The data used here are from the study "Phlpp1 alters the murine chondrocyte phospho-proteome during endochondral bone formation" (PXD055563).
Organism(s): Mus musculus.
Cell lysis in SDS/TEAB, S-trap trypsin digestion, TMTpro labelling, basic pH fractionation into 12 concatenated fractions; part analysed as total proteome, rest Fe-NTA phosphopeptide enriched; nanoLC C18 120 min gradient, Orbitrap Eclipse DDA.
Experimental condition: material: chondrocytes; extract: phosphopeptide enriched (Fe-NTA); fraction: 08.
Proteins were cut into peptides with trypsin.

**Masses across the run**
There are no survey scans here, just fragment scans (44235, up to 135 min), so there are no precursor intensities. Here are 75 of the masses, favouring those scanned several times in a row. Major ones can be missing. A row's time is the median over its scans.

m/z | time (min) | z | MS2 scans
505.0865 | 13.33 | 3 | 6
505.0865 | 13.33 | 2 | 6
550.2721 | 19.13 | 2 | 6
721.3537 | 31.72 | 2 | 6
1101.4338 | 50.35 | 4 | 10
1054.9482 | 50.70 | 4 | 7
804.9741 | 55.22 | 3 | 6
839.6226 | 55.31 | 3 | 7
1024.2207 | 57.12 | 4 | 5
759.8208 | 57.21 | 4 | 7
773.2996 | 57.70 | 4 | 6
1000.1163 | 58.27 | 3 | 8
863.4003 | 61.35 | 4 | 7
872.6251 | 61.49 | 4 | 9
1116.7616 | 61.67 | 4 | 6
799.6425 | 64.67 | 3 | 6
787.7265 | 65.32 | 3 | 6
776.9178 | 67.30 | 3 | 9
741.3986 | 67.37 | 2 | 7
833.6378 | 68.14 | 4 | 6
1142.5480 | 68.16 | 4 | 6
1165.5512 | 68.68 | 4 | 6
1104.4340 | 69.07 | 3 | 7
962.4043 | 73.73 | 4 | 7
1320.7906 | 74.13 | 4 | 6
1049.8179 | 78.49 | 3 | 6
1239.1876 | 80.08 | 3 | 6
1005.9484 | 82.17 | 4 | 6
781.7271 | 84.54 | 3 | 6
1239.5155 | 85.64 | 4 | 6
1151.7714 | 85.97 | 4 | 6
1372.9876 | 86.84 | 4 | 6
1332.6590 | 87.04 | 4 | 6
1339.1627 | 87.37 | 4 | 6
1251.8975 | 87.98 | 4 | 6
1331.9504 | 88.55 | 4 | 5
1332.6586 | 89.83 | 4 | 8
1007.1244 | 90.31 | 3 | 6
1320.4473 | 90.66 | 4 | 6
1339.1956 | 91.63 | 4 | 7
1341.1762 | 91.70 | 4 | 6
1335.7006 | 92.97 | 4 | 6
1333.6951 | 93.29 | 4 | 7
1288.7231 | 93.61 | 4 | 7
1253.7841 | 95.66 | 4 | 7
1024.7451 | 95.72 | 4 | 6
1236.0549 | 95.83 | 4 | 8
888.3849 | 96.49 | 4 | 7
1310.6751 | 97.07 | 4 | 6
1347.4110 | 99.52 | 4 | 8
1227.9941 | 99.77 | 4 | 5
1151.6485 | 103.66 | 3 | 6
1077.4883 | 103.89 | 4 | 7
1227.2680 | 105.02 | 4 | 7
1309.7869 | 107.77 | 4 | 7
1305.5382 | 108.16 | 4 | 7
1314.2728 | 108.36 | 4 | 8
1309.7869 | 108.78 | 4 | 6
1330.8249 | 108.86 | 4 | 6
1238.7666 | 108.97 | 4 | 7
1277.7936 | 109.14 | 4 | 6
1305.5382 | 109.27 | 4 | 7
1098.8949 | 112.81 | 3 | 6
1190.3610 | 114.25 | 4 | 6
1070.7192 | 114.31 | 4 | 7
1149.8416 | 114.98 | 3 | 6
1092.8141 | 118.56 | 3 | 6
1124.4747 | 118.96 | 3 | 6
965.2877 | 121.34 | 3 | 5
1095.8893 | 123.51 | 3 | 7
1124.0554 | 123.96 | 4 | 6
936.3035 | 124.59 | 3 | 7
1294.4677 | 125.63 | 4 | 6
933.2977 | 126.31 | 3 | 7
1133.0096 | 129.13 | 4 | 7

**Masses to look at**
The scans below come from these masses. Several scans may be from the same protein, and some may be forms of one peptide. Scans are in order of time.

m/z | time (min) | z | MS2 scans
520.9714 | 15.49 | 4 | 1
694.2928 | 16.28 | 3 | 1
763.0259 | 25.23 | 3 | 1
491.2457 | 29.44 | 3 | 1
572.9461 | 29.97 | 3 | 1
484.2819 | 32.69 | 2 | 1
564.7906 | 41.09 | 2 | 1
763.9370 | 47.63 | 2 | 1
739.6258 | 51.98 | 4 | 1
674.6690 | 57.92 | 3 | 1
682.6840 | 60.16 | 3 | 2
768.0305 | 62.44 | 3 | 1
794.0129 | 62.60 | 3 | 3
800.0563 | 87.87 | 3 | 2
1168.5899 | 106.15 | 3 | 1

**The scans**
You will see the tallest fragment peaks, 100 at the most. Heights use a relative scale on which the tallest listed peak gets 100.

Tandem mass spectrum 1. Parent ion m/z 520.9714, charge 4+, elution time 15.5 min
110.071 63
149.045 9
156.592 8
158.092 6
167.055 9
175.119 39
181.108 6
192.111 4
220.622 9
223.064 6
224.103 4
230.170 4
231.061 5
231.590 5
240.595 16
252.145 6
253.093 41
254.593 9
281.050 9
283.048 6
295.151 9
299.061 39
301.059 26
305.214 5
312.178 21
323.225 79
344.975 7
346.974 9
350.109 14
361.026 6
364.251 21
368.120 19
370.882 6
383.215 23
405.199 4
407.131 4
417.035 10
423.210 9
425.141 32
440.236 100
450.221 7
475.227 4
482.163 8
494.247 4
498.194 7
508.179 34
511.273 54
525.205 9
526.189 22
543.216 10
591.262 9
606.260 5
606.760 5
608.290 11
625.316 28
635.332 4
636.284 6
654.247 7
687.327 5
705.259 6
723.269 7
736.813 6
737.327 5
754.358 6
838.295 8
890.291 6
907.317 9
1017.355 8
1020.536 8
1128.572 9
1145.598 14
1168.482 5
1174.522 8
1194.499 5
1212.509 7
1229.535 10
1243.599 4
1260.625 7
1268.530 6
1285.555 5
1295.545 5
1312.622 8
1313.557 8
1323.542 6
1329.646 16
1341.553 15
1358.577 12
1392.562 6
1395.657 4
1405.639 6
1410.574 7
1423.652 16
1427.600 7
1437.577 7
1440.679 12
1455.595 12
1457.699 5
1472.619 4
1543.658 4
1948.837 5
Ion assignments: 175.119 y1 | 312.178 y2 | 156.592 y2++ | 383.215 y3 | 192.111 y3++ | 440.236 y4 | 220.622 y4++ | 511.273 y5 | 625.316 y6 | 754.358 y7 | 158.092 y1-NH3 | 295.151 y2-NH3 | 423.210 y4-NH3 | 494.247 y5-NH3 | 608.290 y6-NH3 | 737.327 y7-NH3 | 1229.535 b9-H3PO4 | 1358.577 b10-H3PO4 | 1472.619 b11-H3PO4 | 736.813 b11-H3PO4++ | 1543.658 b12-H3PO4 | 110.071 H immonium | 305.214 tag ion
Proposed peptide: [TMTpro]-HDDGTQS[Phospho]DSENAGAHR
Confidence: 40%
Other possibilities: [TMTpro]-HDDGT[Phospho]QSDSENAGAHR, probability 25%; [TMTpro]-HDDGTQSDS[Phospho]ENAGAHR, probability 25%
Source protein: Centrosomal protein of 170 kDa (Cep170, Q6A065)

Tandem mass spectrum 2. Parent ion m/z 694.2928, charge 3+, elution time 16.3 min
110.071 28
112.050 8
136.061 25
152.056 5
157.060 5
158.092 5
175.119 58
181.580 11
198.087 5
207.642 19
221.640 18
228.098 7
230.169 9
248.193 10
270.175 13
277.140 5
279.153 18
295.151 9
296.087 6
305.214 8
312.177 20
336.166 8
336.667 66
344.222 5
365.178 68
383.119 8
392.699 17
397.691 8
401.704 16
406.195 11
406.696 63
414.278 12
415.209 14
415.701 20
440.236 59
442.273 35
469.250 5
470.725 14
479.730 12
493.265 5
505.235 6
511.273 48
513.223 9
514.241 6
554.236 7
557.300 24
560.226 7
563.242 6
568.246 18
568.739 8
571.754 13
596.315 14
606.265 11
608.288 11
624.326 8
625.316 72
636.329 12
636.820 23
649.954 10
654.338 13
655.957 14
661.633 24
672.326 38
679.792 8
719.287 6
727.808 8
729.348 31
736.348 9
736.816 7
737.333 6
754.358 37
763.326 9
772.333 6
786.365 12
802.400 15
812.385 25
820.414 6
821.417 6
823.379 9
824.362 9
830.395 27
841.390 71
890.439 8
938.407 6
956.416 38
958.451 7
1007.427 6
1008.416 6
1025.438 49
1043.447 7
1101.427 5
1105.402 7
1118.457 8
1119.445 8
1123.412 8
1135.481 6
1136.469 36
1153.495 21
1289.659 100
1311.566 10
Ion assignments: 175.119 y1 | 312.177 y2 | 440.236 y4 | 511.273 y5 | 625.316 y6 | 754.358 y7 | 841.390 y8 | 956.416 y9 | 1123.412 y10 | 442.273 b1 | 221.640 b1++ | 557.300 b2 | 279.153 b2++ | 672.326 b3 | 336.667 b3++ | 729.348 b4 | 365.178 b4++ | 830.395 b5 | 415.701 b5++ | 958.451 b6 | 479.730 b6++ | 158.092 y1-NH3 | 295.151 y2-NH3 | 608.288 y6-NH3 | 736.348 y7-H2O | 737.333 y7-NH3 | 823.379 y8-H2O | 824.362 y8-NH3 | 938.407 y9-H2O | 1025.438 y10-H3PO4 | 1105.402 y10-H2O | 513.223 y10-H3PO4++ | 1153.495 y11-H3PO4 | 1311.566 y13-H3PO4 | 812.385 b5-H2O | 406.696 b5-H2O++ | 470.725 b6-H2O++ | 514.241 b7-H3PO4++ | 571.754 b8-H3PO4++ | 679.792 b10-H3PO4++ | 736.816 b11-H3PO4++ | 772.333 b12-H3PO4++ | 414.278 a1 | 802.400 a5 | 661.633 p-H3PO4+++ | 110.071 H immonium | 305.214 tag ion
Proposed peptide: [TMTpro]-HDDGTQS[Phospho]DSENAGAHR
Confidence: 99%
Source protein: Centrosomal protein of 170 kDa (Cep170, Q6A065)

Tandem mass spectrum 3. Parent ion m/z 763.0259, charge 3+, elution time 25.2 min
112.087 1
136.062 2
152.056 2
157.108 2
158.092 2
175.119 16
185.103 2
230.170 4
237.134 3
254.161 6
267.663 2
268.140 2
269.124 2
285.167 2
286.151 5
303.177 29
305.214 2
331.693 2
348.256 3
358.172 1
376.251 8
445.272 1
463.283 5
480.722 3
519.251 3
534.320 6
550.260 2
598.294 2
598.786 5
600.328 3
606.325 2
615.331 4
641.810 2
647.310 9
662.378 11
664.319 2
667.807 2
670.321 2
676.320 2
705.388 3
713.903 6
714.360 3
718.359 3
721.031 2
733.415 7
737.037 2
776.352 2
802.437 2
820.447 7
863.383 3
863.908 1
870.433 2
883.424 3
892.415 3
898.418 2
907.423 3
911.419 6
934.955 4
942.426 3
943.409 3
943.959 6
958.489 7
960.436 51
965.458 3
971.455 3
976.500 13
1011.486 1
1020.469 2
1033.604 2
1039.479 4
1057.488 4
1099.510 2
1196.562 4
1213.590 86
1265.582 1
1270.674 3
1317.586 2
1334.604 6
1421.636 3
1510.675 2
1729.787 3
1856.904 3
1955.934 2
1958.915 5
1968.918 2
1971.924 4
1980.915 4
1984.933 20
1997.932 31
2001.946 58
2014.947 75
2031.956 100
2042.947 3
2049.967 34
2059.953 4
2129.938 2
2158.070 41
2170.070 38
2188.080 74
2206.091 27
Ion assignments: 175.119 y1 | 303.177 y2 | 519.251 y4 | 647.310 y5 | 776.352 y6 | 863.383 y7 | 960.436 y8 | 480.722 y8++ | 1213.590 y10 | 376.251 b1 | 463.283 b2 | 534.320 b3 | 662.378 b4 | 733.415 b5 | 820.447 b6 | 664.319 b10++ | 157.108 y1-H2O | 158.092 y1-NH3 | 285.167 y2-H2O | 286.151 y2-NH3 | 942.426 y8-H2O | 943.409 y8-NH3 | 1099.510 y9-NH3 | 550.260 y9-NH3++ | 1196.562 y10-NH3 | 598.294 y10-H2O++ | 598.786 y10-NH3++ | 641.810 y11-H3PO4++ | 863.908 y16-H3PO4++ | 907.423 y17-H3PO4++ | 445.272 b2-H2O | 802.437 b6-H2O | 976.500 b8-H3PO4 | 615.331 b10-H3PO4++ | 943.959 b16-H3PO4++ | 348.256 a1 | 254.161 internal PR | 358.172 internal SAQA | 112.087 R-NH3 immonium | 305.214 tag ion
Proposed peptide: [TMTpro]-ASAQASSS[Phospho]PRPSEQSEQR
Confidence: 99%
Source protein: Transmembrane protein 131-like (Tmem131l, Q3U3D7)

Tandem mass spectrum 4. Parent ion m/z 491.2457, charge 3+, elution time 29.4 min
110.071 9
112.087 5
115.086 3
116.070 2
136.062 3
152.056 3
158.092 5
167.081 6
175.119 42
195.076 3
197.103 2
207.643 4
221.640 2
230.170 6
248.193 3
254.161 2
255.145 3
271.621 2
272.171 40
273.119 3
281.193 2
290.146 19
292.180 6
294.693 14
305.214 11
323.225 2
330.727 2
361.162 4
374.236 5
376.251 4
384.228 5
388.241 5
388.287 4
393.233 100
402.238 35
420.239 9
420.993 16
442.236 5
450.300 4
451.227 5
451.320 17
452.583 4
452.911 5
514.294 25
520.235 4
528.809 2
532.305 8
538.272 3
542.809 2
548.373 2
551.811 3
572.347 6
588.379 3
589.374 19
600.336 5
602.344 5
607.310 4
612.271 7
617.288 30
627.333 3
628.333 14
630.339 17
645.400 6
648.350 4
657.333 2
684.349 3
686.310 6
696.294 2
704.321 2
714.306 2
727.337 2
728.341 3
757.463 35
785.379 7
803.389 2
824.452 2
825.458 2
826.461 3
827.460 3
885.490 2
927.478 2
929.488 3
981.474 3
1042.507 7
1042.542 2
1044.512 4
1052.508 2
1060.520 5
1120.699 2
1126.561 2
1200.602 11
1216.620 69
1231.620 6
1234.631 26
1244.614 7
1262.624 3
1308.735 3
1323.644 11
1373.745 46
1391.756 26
Ion assignments: 175.119 y1 | 290.146 y2 | 520.235 y4 | 617.288 y5 | 376.251 b1 | 589.374 b3 | 158.092 y1-NH3 | 273.119 y2-NH3 | 686.310 y6-H3PO4 | 785.379 y7-H3PO4 | 572.347 b3-NH3 | 757.463 b5-H3PO4 | 542.809 b8-H3PO4++ | 112.087 R-NH3 immonium | 305.214 tag ion
Proposed peptide: [TMTpro]-AGRVS[Phospho]PTEDR
Confidence: 99%
Source protein: Neural precursor cell expressed, developmentally down-regulated gene 4-like (Nedd4l, A0A571BG49)

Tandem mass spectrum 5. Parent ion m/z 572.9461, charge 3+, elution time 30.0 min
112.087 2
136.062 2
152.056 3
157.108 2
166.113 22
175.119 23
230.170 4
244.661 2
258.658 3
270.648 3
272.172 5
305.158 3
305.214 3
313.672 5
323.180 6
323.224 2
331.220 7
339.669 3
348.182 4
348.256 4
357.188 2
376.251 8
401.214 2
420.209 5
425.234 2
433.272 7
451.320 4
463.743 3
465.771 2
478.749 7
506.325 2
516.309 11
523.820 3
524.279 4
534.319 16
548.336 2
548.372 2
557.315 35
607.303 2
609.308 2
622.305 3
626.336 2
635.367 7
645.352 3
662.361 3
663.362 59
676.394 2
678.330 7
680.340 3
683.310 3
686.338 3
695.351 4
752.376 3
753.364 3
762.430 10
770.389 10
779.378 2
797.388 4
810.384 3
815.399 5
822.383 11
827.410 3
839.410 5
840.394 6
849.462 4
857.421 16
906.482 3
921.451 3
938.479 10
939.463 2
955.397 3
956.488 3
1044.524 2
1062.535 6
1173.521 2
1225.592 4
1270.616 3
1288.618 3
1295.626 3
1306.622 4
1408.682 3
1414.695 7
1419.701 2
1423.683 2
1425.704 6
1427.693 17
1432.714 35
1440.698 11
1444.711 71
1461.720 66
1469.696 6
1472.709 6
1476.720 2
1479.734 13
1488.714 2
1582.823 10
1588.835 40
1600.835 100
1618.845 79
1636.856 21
Ion assignments: 175.119 y1 | 331.220 y2 | 166.113 y2++ | 557.315 y4 | 955.397 y8 | 376.251 b1 | 433.272 b2 | 534.319 b3 | 663.362 b4 | 762.430 b5 | 849.462 b6 | 906.482 b7 | 157.108 y1-H2O | 270.648 y4-NH3++ | 626.336 y5-H3PO4 | 313.672 y5-H3PO4++ | 357.188 y6-H3PO4++ | 770.389 y7-H3PO4 | 857.421 y8-H3PO4 | 956.488 y9-H3PO4 | 478.749 y9-H3PO4++ | 622.305 y12-H3PO4++ | 516.309 b3-H2O | 645.352 b4-H2O | 1062.535 b9-H3PO4 | 348.256 a1 | 506.325 a3 | 635.367 a4 | 112.087 R-NH3 immonium | 305.214 tag ion
Proposed peptide: [TMTpro]-AGTEVSGSS[Phospho]PERR
Confidence: 98%
Source protein: Transmembrane protein 131-like (Tmem131l, Q3U3D7)

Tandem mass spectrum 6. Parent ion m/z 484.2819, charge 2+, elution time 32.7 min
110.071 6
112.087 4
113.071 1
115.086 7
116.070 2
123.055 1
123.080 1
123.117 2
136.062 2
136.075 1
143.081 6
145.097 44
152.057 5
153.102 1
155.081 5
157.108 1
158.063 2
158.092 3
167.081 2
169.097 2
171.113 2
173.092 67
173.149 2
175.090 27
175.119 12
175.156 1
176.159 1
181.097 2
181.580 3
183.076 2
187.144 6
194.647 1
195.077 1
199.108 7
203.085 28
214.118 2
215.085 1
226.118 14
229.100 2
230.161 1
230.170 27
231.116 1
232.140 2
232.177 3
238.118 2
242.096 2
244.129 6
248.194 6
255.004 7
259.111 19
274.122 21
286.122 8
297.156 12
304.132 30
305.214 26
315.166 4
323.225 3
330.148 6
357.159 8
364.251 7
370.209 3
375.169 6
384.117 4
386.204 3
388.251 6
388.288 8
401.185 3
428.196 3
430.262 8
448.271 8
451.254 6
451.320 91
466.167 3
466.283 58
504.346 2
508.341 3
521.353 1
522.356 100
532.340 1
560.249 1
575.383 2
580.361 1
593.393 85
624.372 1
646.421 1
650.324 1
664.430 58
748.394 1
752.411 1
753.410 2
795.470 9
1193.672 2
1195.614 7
Ion assignments: 451.320 y1 | 522.356 y2 | 593.393 y3 | 664.430 y4 | 795.470 y5 | 173.092 b2 | 304.132 b3 | 375.169 b4 | 504.346 y2-H2O | 575.383 y3-H2O | 646.421 y4-H2O | 155.081 b2-H2O | 286.122 b3-H2O | 357.159 b4-H2O | 428.196 b5-H2O | 145.097 a2 | 115.086 internal AA-CO | 143.081 internal AA | 175.090 internal AM-CO | 203.085 internal AM | 214.118 internal AAA | 274.122 internal AMA | 305.214 tag ion
Proposed peptide: TAMAAAK[TMTpro]
Confidence: 98%
Source protein: Large ribosomal subunit protein eL24 (Rpl24, Q8BP67)

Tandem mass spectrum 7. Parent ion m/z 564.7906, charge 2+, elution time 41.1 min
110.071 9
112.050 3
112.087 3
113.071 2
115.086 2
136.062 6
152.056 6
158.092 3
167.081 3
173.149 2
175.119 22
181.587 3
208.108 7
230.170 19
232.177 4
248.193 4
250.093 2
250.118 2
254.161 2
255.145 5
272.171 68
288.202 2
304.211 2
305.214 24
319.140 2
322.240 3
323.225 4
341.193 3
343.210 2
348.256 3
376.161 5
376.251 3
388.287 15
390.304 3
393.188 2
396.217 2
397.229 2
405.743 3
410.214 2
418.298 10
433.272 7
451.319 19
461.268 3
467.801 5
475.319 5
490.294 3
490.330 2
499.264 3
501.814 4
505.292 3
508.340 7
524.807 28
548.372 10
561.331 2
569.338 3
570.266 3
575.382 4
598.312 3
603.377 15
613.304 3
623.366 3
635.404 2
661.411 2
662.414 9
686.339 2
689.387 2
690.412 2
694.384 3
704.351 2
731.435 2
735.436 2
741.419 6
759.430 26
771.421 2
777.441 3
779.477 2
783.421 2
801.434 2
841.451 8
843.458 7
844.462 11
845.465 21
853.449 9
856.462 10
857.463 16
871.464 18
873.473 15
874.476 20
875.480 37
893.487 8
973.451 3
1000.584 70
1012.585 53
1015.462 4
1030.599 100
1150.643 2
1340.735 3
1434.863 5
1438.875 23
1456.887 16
Ion assignments: 175.119 y1 | 272.171 y2 | 418.298 b1 | 475.319 b2 | 603.377 b3 | 690.412 b4 | 158.092 y1-NH3 | 254.161 y2-H2O | 255.145 y2-NH3 | 341.193 y3-H3PO4 | 613.304 y6-H3PO4 | 759.430 b5-H3PO4 | 390.304 a1 | 575.382 a3 | 662.414 a4 | 112.087 R-NH3 immonium | 305.214 tag ion
Proposed peptide: [TMTpro]-LGQSS[Phospho]PR
Confidence: 99%
Source protein: Neuron navigator 2 (Nav2, V9GXT3)

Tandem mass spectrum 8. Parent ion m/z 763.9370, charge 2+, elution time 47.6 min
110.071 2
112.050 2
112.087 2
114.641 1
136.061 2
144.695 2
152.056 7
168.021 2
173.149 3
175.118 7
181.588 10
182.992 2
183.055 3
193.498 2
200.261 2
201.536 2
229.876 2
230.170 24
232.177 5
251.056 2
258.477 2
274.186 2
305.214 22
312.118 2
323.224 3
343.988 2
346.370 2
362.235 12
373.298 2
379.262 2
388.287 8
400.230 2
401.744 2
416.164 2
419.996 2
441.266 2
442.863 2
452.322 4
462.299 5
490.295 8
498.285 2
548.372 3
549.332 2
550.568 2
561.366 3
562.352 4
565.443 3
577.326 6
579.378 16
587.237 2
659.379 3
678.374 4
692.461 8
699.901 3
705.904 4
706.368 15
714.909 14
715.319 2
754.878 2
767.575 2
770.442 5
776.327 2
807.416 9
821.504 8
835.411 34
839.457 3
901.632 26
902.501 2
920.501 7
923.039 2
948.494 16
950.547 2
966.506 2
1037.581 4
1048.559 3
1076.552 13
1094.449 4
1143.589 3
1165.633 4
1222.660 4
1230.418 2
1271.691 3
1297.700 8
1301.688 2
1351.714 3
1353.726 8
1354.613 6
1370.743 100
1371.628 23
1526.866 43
Ion assignments: 579.378 y2 | 692.461 y3 | 821.504 y4 | 950.547 y5 | 1037.581 y6 | 1165.633 y7 | 362.235 b1 | 490.295 b2 | 577.326 b3 | 706.368 b4 | 835.411 b5 | 948.494 b6 | 1076.552 b7 | 561.366 y2-H2O | 562.352 y2-NH3 | 462.299 a2 | 549.332 a3 | 678.374 a4 | 807.416 a5 | 920.501 a6 | 1048.559 a7 | 1526.866 p | 305.214 tag ion
Proposed peptide: [TMTpro]-GQSEEIQK[TMTpro]
Confidence: 99%
Source protein: Large ribosomal subunit protein eL24 (Rpl24, Q8BP67)

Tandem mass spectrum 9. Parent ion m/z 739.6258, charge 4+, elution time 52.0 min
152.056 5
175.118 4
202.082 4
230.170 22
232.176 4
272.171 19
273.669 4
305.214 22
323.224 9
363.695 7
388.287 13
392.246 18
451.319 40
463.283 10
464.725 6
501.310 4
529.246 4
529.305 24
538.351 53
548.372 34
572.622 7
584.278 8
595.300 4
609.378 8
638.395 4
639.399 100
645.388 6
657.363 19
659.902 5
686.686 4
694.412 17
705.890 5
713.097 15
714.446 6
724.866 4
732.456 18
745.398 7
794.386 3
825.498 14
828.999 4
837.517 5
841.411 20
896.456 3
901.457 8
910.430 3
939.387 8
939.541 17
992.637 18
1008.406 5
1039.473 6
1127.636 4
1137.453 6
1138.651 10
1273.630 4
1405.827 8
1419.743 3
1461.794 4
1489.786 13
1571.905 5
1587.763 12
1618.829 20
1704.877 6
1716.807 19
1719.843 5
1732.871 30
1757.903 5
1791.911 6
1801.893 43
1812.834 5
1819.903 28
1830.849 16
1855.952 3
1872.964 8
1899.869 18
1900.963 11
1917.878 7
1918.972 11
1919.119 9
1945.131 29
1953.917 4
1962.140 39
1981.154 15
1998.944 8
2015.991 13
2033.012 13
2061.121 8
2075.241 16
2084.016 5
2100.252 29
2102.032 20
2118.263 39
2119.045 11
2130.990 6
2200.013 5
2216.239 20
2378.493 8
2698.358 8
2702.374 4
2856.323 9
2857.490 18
Ion assignments: 451.319 y1 | 538.351 y2 | 639.399 y3 | 825.498 y5 | 939.541 y6 | 392.246 b1 | 529.305 b2 | 657.363 b3 | 939.387 b5 | 1587.763 b8 | 794.386 b8++ | 1716.807 b9 | 1830.849 b10 | 1917.878 b11 | 2130.990 b13 | 1273.630 y17-H2O++ | 363.695 b4-H3PO4++ | 841.411 b5-H3PO4 | 1008.406 b6-H2O | 464.725 b6-H3PO4++ | 1137.453 b7-H2O | 529.246 b7-H3PO4++ | 1489.786 b8-H3PO4 | 745.398 b8-H3PO4++ | 1618.829 b9-H3PO4 | 1732.871 b10-H3PO4 | 1812.834 b10-H2O | 1819.903 b11-H3PO4 | 1899.869 b11-H2O | 1918.972 b12-H3PO4 | 1998.944 b12-H2O | 2033.012 b13-H3PO4 | 2200.013 b14-H2O | 501.310 a2 | 202.082 internal NS | 305.214 tag ion
Proposed peptide: [TMTpro]-SHQS[Phospho]DSEK[TMTpro]ENSVNSVTSK[TMTpro]
Confidence: 99%
Source protein: Pseudouridylate synthase PUS7L (Pus7l, Q8CE46)

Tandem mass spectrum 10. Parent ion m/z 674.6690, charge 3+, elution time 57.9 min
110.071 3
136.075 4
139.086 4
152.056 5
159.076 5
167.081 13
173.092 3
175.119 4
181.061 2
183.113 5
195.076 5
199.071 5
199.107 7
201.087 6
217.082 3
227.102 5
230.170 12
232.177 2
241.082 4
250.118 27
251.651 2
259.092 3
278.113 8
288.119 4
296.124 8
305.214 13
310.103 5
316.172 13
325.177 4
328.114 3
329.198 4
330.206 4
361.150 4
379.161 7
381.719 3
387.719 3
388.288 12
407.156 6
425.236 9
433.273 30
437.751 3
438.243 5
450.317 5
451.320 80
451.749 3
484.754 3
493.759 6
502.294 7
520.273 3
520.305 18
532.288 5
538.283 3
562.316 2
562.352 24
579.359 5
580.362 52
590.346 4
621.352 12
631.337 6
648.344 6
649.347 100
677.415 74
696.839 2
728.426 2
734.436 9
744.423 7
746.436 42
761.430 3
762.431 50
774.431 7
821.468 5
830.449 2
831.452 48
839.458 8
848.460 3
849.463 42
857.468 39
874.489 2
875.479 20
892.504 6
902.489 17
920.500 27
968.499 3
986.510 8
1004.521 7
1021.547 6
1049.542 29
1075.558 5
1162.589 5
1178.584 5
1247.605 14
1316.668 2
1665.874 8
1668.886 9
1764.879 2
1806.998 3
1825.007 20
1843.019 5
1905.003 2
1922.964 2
Ion assignments: 451.320 y1 | 580.362 y2 | 677.415 y3 | 433.273 b1 | 520.305 b2 | 649.347 b3 | 762.431 b4 | 849.463 b5 | 920.500 b6 | 1049.542 b7 | 1178.584 b8 | 562.352 y2-H2O | 330.206 y3-H2O++ | 746.436 y4-H3PO4 | 875.479 y5-H3PO4 | 438.243 y5-H3PO4++ | 1004.521 y6-H3PO4 | 1075.558 y7-H3PO4 | 538.283 y7-H3PO4++ | 1162.589 y8-H3PO4 | 502.294 b2-H2O | 631.337 b3-H2O | 744.423 b4-H2O | 831.452 b5-H2O | 902.489 b6-H2O | 1247.605 b9-H3PO4 | 621.352 a3 | 734.436 a4 | 821.468 a5 | 892.504 a6 | 1021.547 a7 | 159.076 internal SA | 173.092 internal AE-CO | 199.071 internal SE-H2O | 199.107 internal PE-CO | 201.087 internal AE | 217.082 internal SE | 227.102 internal PE | 241.082 internal EE-H2O | 259.092 internal EE | 288.119 internal SAE | 305.214 tag ion
Proposed peptide: [TMTpro]-QSELSAEES[Phospho]PEK[TMTpro]
Confidence: 99%
Source protein: Coiled-coil domain-containing protein 93 (Ccdc93, Q7TQK5)

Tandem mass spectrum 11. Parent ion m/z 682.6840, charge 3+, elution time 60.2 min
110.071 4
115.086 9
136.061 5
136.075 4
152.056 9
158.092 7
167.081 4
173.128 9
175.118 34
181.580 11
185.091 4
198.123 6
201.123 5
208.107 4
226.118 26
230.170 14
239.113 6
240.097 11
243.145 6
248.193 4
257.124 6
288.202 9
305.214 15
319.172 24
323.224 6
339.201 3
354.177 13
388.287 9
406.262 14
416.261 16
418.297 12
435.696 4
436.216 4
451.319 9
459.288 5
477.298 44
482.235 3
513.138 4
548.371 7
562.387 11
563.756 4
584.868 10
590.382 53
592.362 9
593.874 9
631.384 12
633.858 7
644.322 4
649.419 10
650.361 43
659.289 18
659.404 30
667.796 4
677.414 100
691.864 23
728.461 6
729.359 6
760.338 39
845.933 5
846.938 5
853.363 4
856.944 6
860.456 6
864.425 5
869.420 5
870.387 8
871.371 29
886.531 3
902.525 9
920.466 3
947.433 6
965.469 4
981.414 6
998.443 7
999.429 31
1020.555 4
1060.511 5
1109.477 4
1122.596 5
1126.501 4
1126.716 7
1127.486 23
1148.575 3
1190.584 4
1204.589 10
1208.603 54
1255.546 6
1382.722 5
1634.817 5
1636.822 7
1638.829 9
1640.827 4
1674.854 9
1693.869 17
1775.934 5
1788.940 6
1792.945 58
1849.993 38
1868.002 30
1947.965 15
Ion assignments: 175.118 y1 | 288.202 y2 | 416.261 y4 | 659.289 y5 | 760.338 y6 | 406.262 b1 | 477.298 b2 | 590.382 b3 | 677.414 b4 | 902.525 b6 | 158.092 y1-NH3 | 870.387 y7-H2O | 871.371 y7-NH3 | 435.696 y7-H2O++ | 998.443 y8-H2O | 999.429 y8-NH3 | 1126.501 y9-H2O | 1127.486 y9-NH3 | 563.756 y9-H2O++ | 1255.546 y10-NH3 | 459.288 b2-H2O | 659.404 b4-H2O | 562.387 a3 | 649.419 a4 | 167.081 internal SP-H2O | 173.128 internal LS-CO | 185.091 internal SP | 198.123 internal PQ-CO | 201.123 internal LS | 226.118 internal PQ | 257.124 internal QQ | 354.177 internal PQQ | 482.235 internal PQQQ | 136.075 Y immonium | 305.214 tag ion
Proposed peptide: [TMTpro]-TALSPQQQQTY[Phospho]GAIR
Confidence: 99%
Source protein: Mechanosensitive cation channel TMEM63A (Tmem63a, Q91YT8)

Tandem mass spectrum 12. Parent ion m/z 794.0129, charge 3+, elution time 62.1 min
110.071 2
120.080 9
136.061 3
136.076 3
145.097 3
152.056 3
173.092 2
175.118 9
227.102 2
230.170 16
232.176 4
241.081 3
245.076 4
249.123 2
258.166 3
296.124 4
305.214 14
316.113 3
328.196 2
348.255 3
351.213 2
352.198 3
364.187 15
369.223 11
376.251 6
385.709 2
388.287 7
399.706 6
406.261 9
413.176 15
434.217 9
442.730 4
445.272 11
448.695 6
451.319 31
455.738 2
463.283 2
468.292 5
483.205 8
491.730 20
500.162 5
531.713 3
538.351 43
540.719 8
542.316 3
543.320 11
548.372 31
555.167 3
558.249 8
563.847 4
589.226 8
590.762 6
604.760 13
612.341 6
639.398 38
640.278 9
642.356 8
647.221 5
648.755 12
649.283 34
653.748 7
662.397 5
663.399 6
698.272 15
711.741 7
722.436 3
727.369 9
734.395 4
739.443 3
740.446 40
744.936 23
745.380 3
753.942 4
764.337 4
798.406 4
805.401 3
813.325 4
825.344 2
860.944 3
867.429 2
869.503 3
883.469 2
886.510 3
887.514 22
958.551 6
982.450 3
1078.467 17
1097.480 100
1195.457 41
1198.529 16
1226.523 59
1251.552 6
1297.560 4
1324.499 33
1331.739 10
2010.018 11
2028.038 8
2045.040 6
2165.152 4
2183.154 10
Ion assignments: 451.319 y1 | 538.351 y2 | 639.398 y3 | 740.446 y4 | 887.514 y5 | 958.551 y6 | 406.261 b1 | 543.320 b2 | 825.344 b4 | 413.176 b4++ | 448.695 b5++ | 647.221 b8++ | 711.741 b9++ | 722.436 y4-H2O | 869.503 y5-H2O | 612.341 b3-H3PO4 | 727.369 b4-H3PO4 | 364.187 b4-H3PO4++ | 798.406 b5-H3PO4 | 399.706 b5-H3PO4++ | 483.205 b6-H3PO4++ | 540.719 b7-H3PO4++ | 1195.457 b8-H3PO4 | 1324.499 b9-H3PO4 | 698.272 b10-H3PO4++ | 316.113 internal DEA | 110.071 H immonium | 120.080 F immonium | 305.214 tag ion
Proposed peptide: [TMTpro]-THS[Phospho]DAS[Phospho]DDEAFTTSK[TMTpro]
Confidence: 99%
Source protein: Rho GTPase-activating protein 5 (Arhgap5, P97393)

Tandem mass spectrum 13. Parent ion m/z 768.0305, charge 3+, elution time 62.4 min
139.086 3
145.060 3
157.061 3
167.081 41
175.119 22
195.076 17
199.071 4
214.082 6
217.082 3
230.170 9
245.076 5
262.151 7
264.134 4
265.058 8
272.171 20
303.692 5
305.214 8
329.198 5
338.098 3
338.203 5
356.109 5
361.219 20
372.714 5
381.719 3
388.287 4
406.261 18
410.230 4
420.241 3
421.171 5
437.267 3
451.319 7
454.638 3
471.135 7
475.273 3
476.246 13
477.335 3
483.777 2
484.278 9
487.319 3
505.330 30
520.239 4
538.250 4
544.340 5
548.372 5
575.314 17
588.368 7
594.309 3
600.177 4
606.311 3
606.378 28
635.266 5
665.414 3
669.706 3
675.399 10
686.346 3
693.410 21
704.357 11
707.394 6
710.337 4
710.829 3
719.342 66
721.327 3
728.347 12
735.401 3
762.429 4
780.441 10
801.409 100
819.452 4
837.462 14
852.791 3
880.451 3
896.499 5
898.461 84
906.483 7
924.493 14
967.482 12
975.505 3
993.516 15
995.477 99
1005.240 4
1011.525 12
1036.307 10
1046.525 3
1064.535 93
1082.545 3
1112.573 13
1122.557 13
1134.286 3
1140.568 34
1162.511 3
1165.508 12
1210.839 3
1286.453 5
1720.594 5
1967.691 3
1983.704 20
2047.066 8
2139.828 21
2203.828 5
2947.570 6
Ion assignments: 175.119 y1 | 262.151 y2 | 361.219 y3 | 476.246 y4 | 575.314 y5 | 704.357 y6 | 801.409 y7 | 898.461 y8 | 1162.511 y10 | 406.261 b1 | 505.330 b2 | 606.378 b3 | 693.410 b4 | 780.441 b5 | 837.462 b6 | 924.493 b7 | 1011.525 b8 | 1140.568 b9 | 686.346 y6-H2O | 880.451 y8-H2O | 967.482 y9-H3PO4 | 1064.535 y10-H3PO4 | 487.319 b2-H2O | 588.368 b3-H2O | 675.399 b4-H2O | 762.429 b5-H2O | 819.452 b6-H2O | 906.483 b7-H2O | 993.516 b8-H2O | 1122.557 b9-H2O | 477.335 a2 | 665.414 a4 | 896.499 a7 | 1112.573 a9 | 145.060 internal SG | 199.071 internal SE-H2O | 217.082 internal SE | 265.058 internal PS[Phospho] | 538.250 internal PPEVD | 305.214 tag ion
Proposed peptide: [TMTpro]-TVTSSGSSEPS[Phospho]PPEVDVSR
Confidence: 99%
Source protein: F-box only protein 38 (Fbxo38, Q8BMI0)

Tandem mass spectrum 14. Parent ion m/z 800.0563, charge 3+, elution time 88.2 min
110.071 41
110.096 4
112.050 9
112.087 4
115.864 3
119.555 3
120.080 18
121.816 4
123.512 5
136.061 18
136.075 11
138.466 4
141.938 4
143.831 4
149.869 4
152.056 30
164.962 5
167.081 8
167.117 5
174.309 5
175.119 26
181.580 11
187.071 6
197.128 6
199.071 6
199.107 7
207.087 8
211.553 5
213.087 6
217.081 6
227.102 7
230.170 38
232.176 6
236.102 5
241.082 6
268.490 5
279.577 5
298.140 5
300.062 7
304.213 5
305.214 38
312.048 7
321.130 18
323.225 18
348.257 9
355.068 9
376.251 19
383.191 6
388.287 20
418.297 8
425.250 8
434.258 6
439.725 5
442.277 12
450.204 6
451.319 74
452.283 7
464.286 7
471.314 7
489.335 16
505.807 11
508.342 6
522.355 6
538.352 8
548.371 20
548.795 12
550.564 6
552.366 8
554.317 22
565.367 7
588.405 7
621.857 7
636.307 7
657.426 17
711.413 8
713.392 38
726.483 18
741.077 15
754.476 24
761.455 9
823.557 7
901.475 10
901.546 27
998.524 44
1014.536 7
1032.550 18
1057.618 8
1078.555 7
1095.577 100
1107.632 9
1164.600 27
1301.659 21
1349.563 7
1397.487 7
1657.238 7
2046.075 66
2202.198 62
Ion assignments: 175.119 y1 | 442.277 y4 | 713.392 y7 | 901.475 y9 | 998.524 y10 | 1095.577 y11 | 376.251 b1 | 489.335 b2 | 588.405 b3 | 425.250 y4-NH3 | 1078.555 y11-NH3 | 1164.600 y12-H3PO4 | 1301.659 y13-H3PO4 | 657.426 b4-H3PO4 | 754.476 b5-H3PO4 | 901.546 b6-H3PO4 | 348.257 a1 | 383.191 internal PPST | 110.071 H immonium | 112.087 R-NH3 immonium | 120.080 F immonium | 305.214 tag ion
Proposed peptide: [TMTpro]-AIVS[Phospho]PFHS[Phospho]PPSTPSSPGIR
Confidence: 99%
Source protein: CapZ-interacting protein (Rcsd1, Q3UZA1)

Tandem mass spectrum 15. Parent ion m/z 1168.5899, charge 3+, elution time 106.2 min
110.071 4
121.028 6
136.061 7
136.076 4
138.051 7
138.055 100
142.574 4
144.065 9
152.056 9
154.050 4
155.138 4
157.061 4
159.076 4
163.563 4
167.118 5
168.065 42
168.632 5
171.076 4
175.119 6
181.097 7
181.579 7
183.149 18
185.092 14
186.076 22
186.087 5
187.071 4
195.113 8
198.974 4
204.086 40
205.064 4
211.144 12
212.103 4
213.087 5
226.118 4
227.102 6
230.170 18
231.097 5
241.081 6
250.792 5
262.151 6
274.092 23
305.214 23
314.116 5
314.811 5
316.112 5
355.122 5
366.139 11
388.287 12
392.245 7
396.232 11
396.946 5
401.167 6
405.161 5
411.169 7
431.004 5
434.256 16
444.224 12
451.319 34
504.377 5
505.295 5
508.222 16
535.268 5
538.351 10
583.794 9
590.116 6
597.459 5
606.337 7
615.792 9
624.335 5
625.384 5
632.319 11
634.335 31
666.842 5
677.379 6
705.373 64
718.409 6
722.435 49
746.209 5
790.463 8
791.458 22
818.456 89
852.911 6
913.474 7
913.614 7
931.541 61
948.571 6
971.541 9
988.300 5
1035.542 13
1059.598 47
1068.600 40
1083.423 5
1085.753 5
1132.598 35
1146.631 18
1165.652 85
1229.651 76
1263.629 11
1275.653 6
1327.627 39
Ion assignments: 451.319 y1 | 538.351 y2 | 625.384 y3 | 722.435 y4 | 615.792 y8++ | 1327.627 y9 | 434.256 b1 | 505.295 b2 | 634.335 b3 | 705.373 b4 | 818.456 b5 | 931.541 b6 | 1059.598 b7 | 1146.631 b8 | 791.458 y5-H3PO4 | 396.232 y5-H3PO4++ | 1035.542 y7-H3PO4 | 1132.598 y8-H3PO4 | 583.794 y8-CH4SO++ | 1229.651 y9-H3PO4 | 1263.629 y9-CH4SO | 1275.653 b9-H2O | 606.337 a3 | 677.379 a4 | 790.463 a5 | 167.118 internal PP-CO | 183.149 internal PI-CO | 185.092 internal SP | 195.113 internal PP | 205.064 internal M[Oxidation]G | 211.144 internal PI | 401.167 internal TDSP | 405.161 internal TTDS | 305.214 tag ion
Proposed peptide: [TMTpro]-EAEALLQSM[Oxidation]GLTTDSPIVPPPM[Oxidation]S[Phospho]PSSK[TMTpro]
Confidence: 99%
Source protein: Cytoplasmic dynein 1 intermediate chain 2 (Dync1i2, O88487)

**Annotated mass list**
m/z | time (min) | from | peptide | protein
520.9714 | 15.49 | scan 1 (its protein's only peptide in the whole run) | [TMTpro]-HDDGTQS[Phospho]DSENAGAHR (site uncertain) | Cep170 (rests on one peptide)
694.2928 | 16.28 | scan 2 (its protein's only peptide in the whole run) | [TMTpro]-HDDGTQS[Phospho]DSENAGAHR | Cep170 (rests on one peptide)
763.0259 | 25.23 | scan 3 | [TMTpro]-ASAQASSS[Phospho]PRPSEQSEQR | Tmem131l
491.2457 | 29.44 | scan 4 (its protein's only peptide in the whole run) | [TMTpro]-AGRVS[Phospho]PTEDR | Nedd4l (rests on one peptide)
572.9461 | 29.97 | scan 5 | [TMTpro]-AGTEVSGSS[Phospho]PERR | Tmem131l
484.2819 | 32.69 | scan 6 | TAMAAAK[TMTpro] | Rpl24
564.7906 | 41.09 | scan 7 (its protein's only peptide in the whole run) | [TMTpro]-LGQSS[Phospho]PR | Nav2 (rests on one peptide)
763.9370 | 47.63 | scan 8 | [TMTpro]-GQSEEIQK[TMTpro] | Rpl24
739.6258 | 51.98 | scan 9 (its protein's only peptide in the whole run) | [TMTpro]-SHQS[Phospho]DSEK[TMTpro]ENSVNSVTSK[TMTpro] | Pus7l (rests on one peptide)
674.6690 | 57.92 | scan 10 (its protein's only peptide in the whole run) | [TMTpro]-QSELSAEES[Phospho]PEK[TMTpro] | Ccdc93 (rests on one peptide)
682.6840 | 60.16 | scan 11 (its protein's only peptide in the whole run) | [TMTpro]-TALSPQQQQTY[Phospho]GAIR | Tmem63a (rests on one peptide)
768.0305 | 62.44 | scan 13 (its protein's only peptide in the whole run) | [TMTpro]-TVTSSGSSEPS[Phospho]PPEVDVSR | Fbxo38 (rests on one peptide)
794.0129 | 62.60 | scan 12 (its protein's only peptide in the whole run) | [TMTpro]-THS[Phospho]DAS[Phospho]DDEAFTTSK[TMTpro] | Arhgap5 (rests on one peptide)
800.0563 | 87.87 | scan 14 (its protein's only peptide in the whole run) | [TMTpro]-AIVS[Phospho]PFHS[Phospho]PPSTPSSPGIR | Rcsd1 (rests on one peptide)
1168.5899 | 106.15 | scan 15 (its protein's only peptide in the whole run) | [TMTpro]-EAEALLQSM[Oxidation]GLTTDSPIVPPPM[Oxidation]S[Phospho]PSSK[TMTpro] | Dync1i2 (rests on one peptide)

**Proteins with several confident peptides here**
- Scans 3 and 5: 2 peptides of Transmembrane protein 131-like (Tmem131l, Q3U3D7). These scans cover residues 1222-1239 and 1260-1272 of its 1597 residues.
- Scans 6 and 8: 2 peptides of Large ribosomal subunit protein eL24 (Rpl24, Q8BP67). These scans cover residues 62-69 and 125-131 of its 157 residues.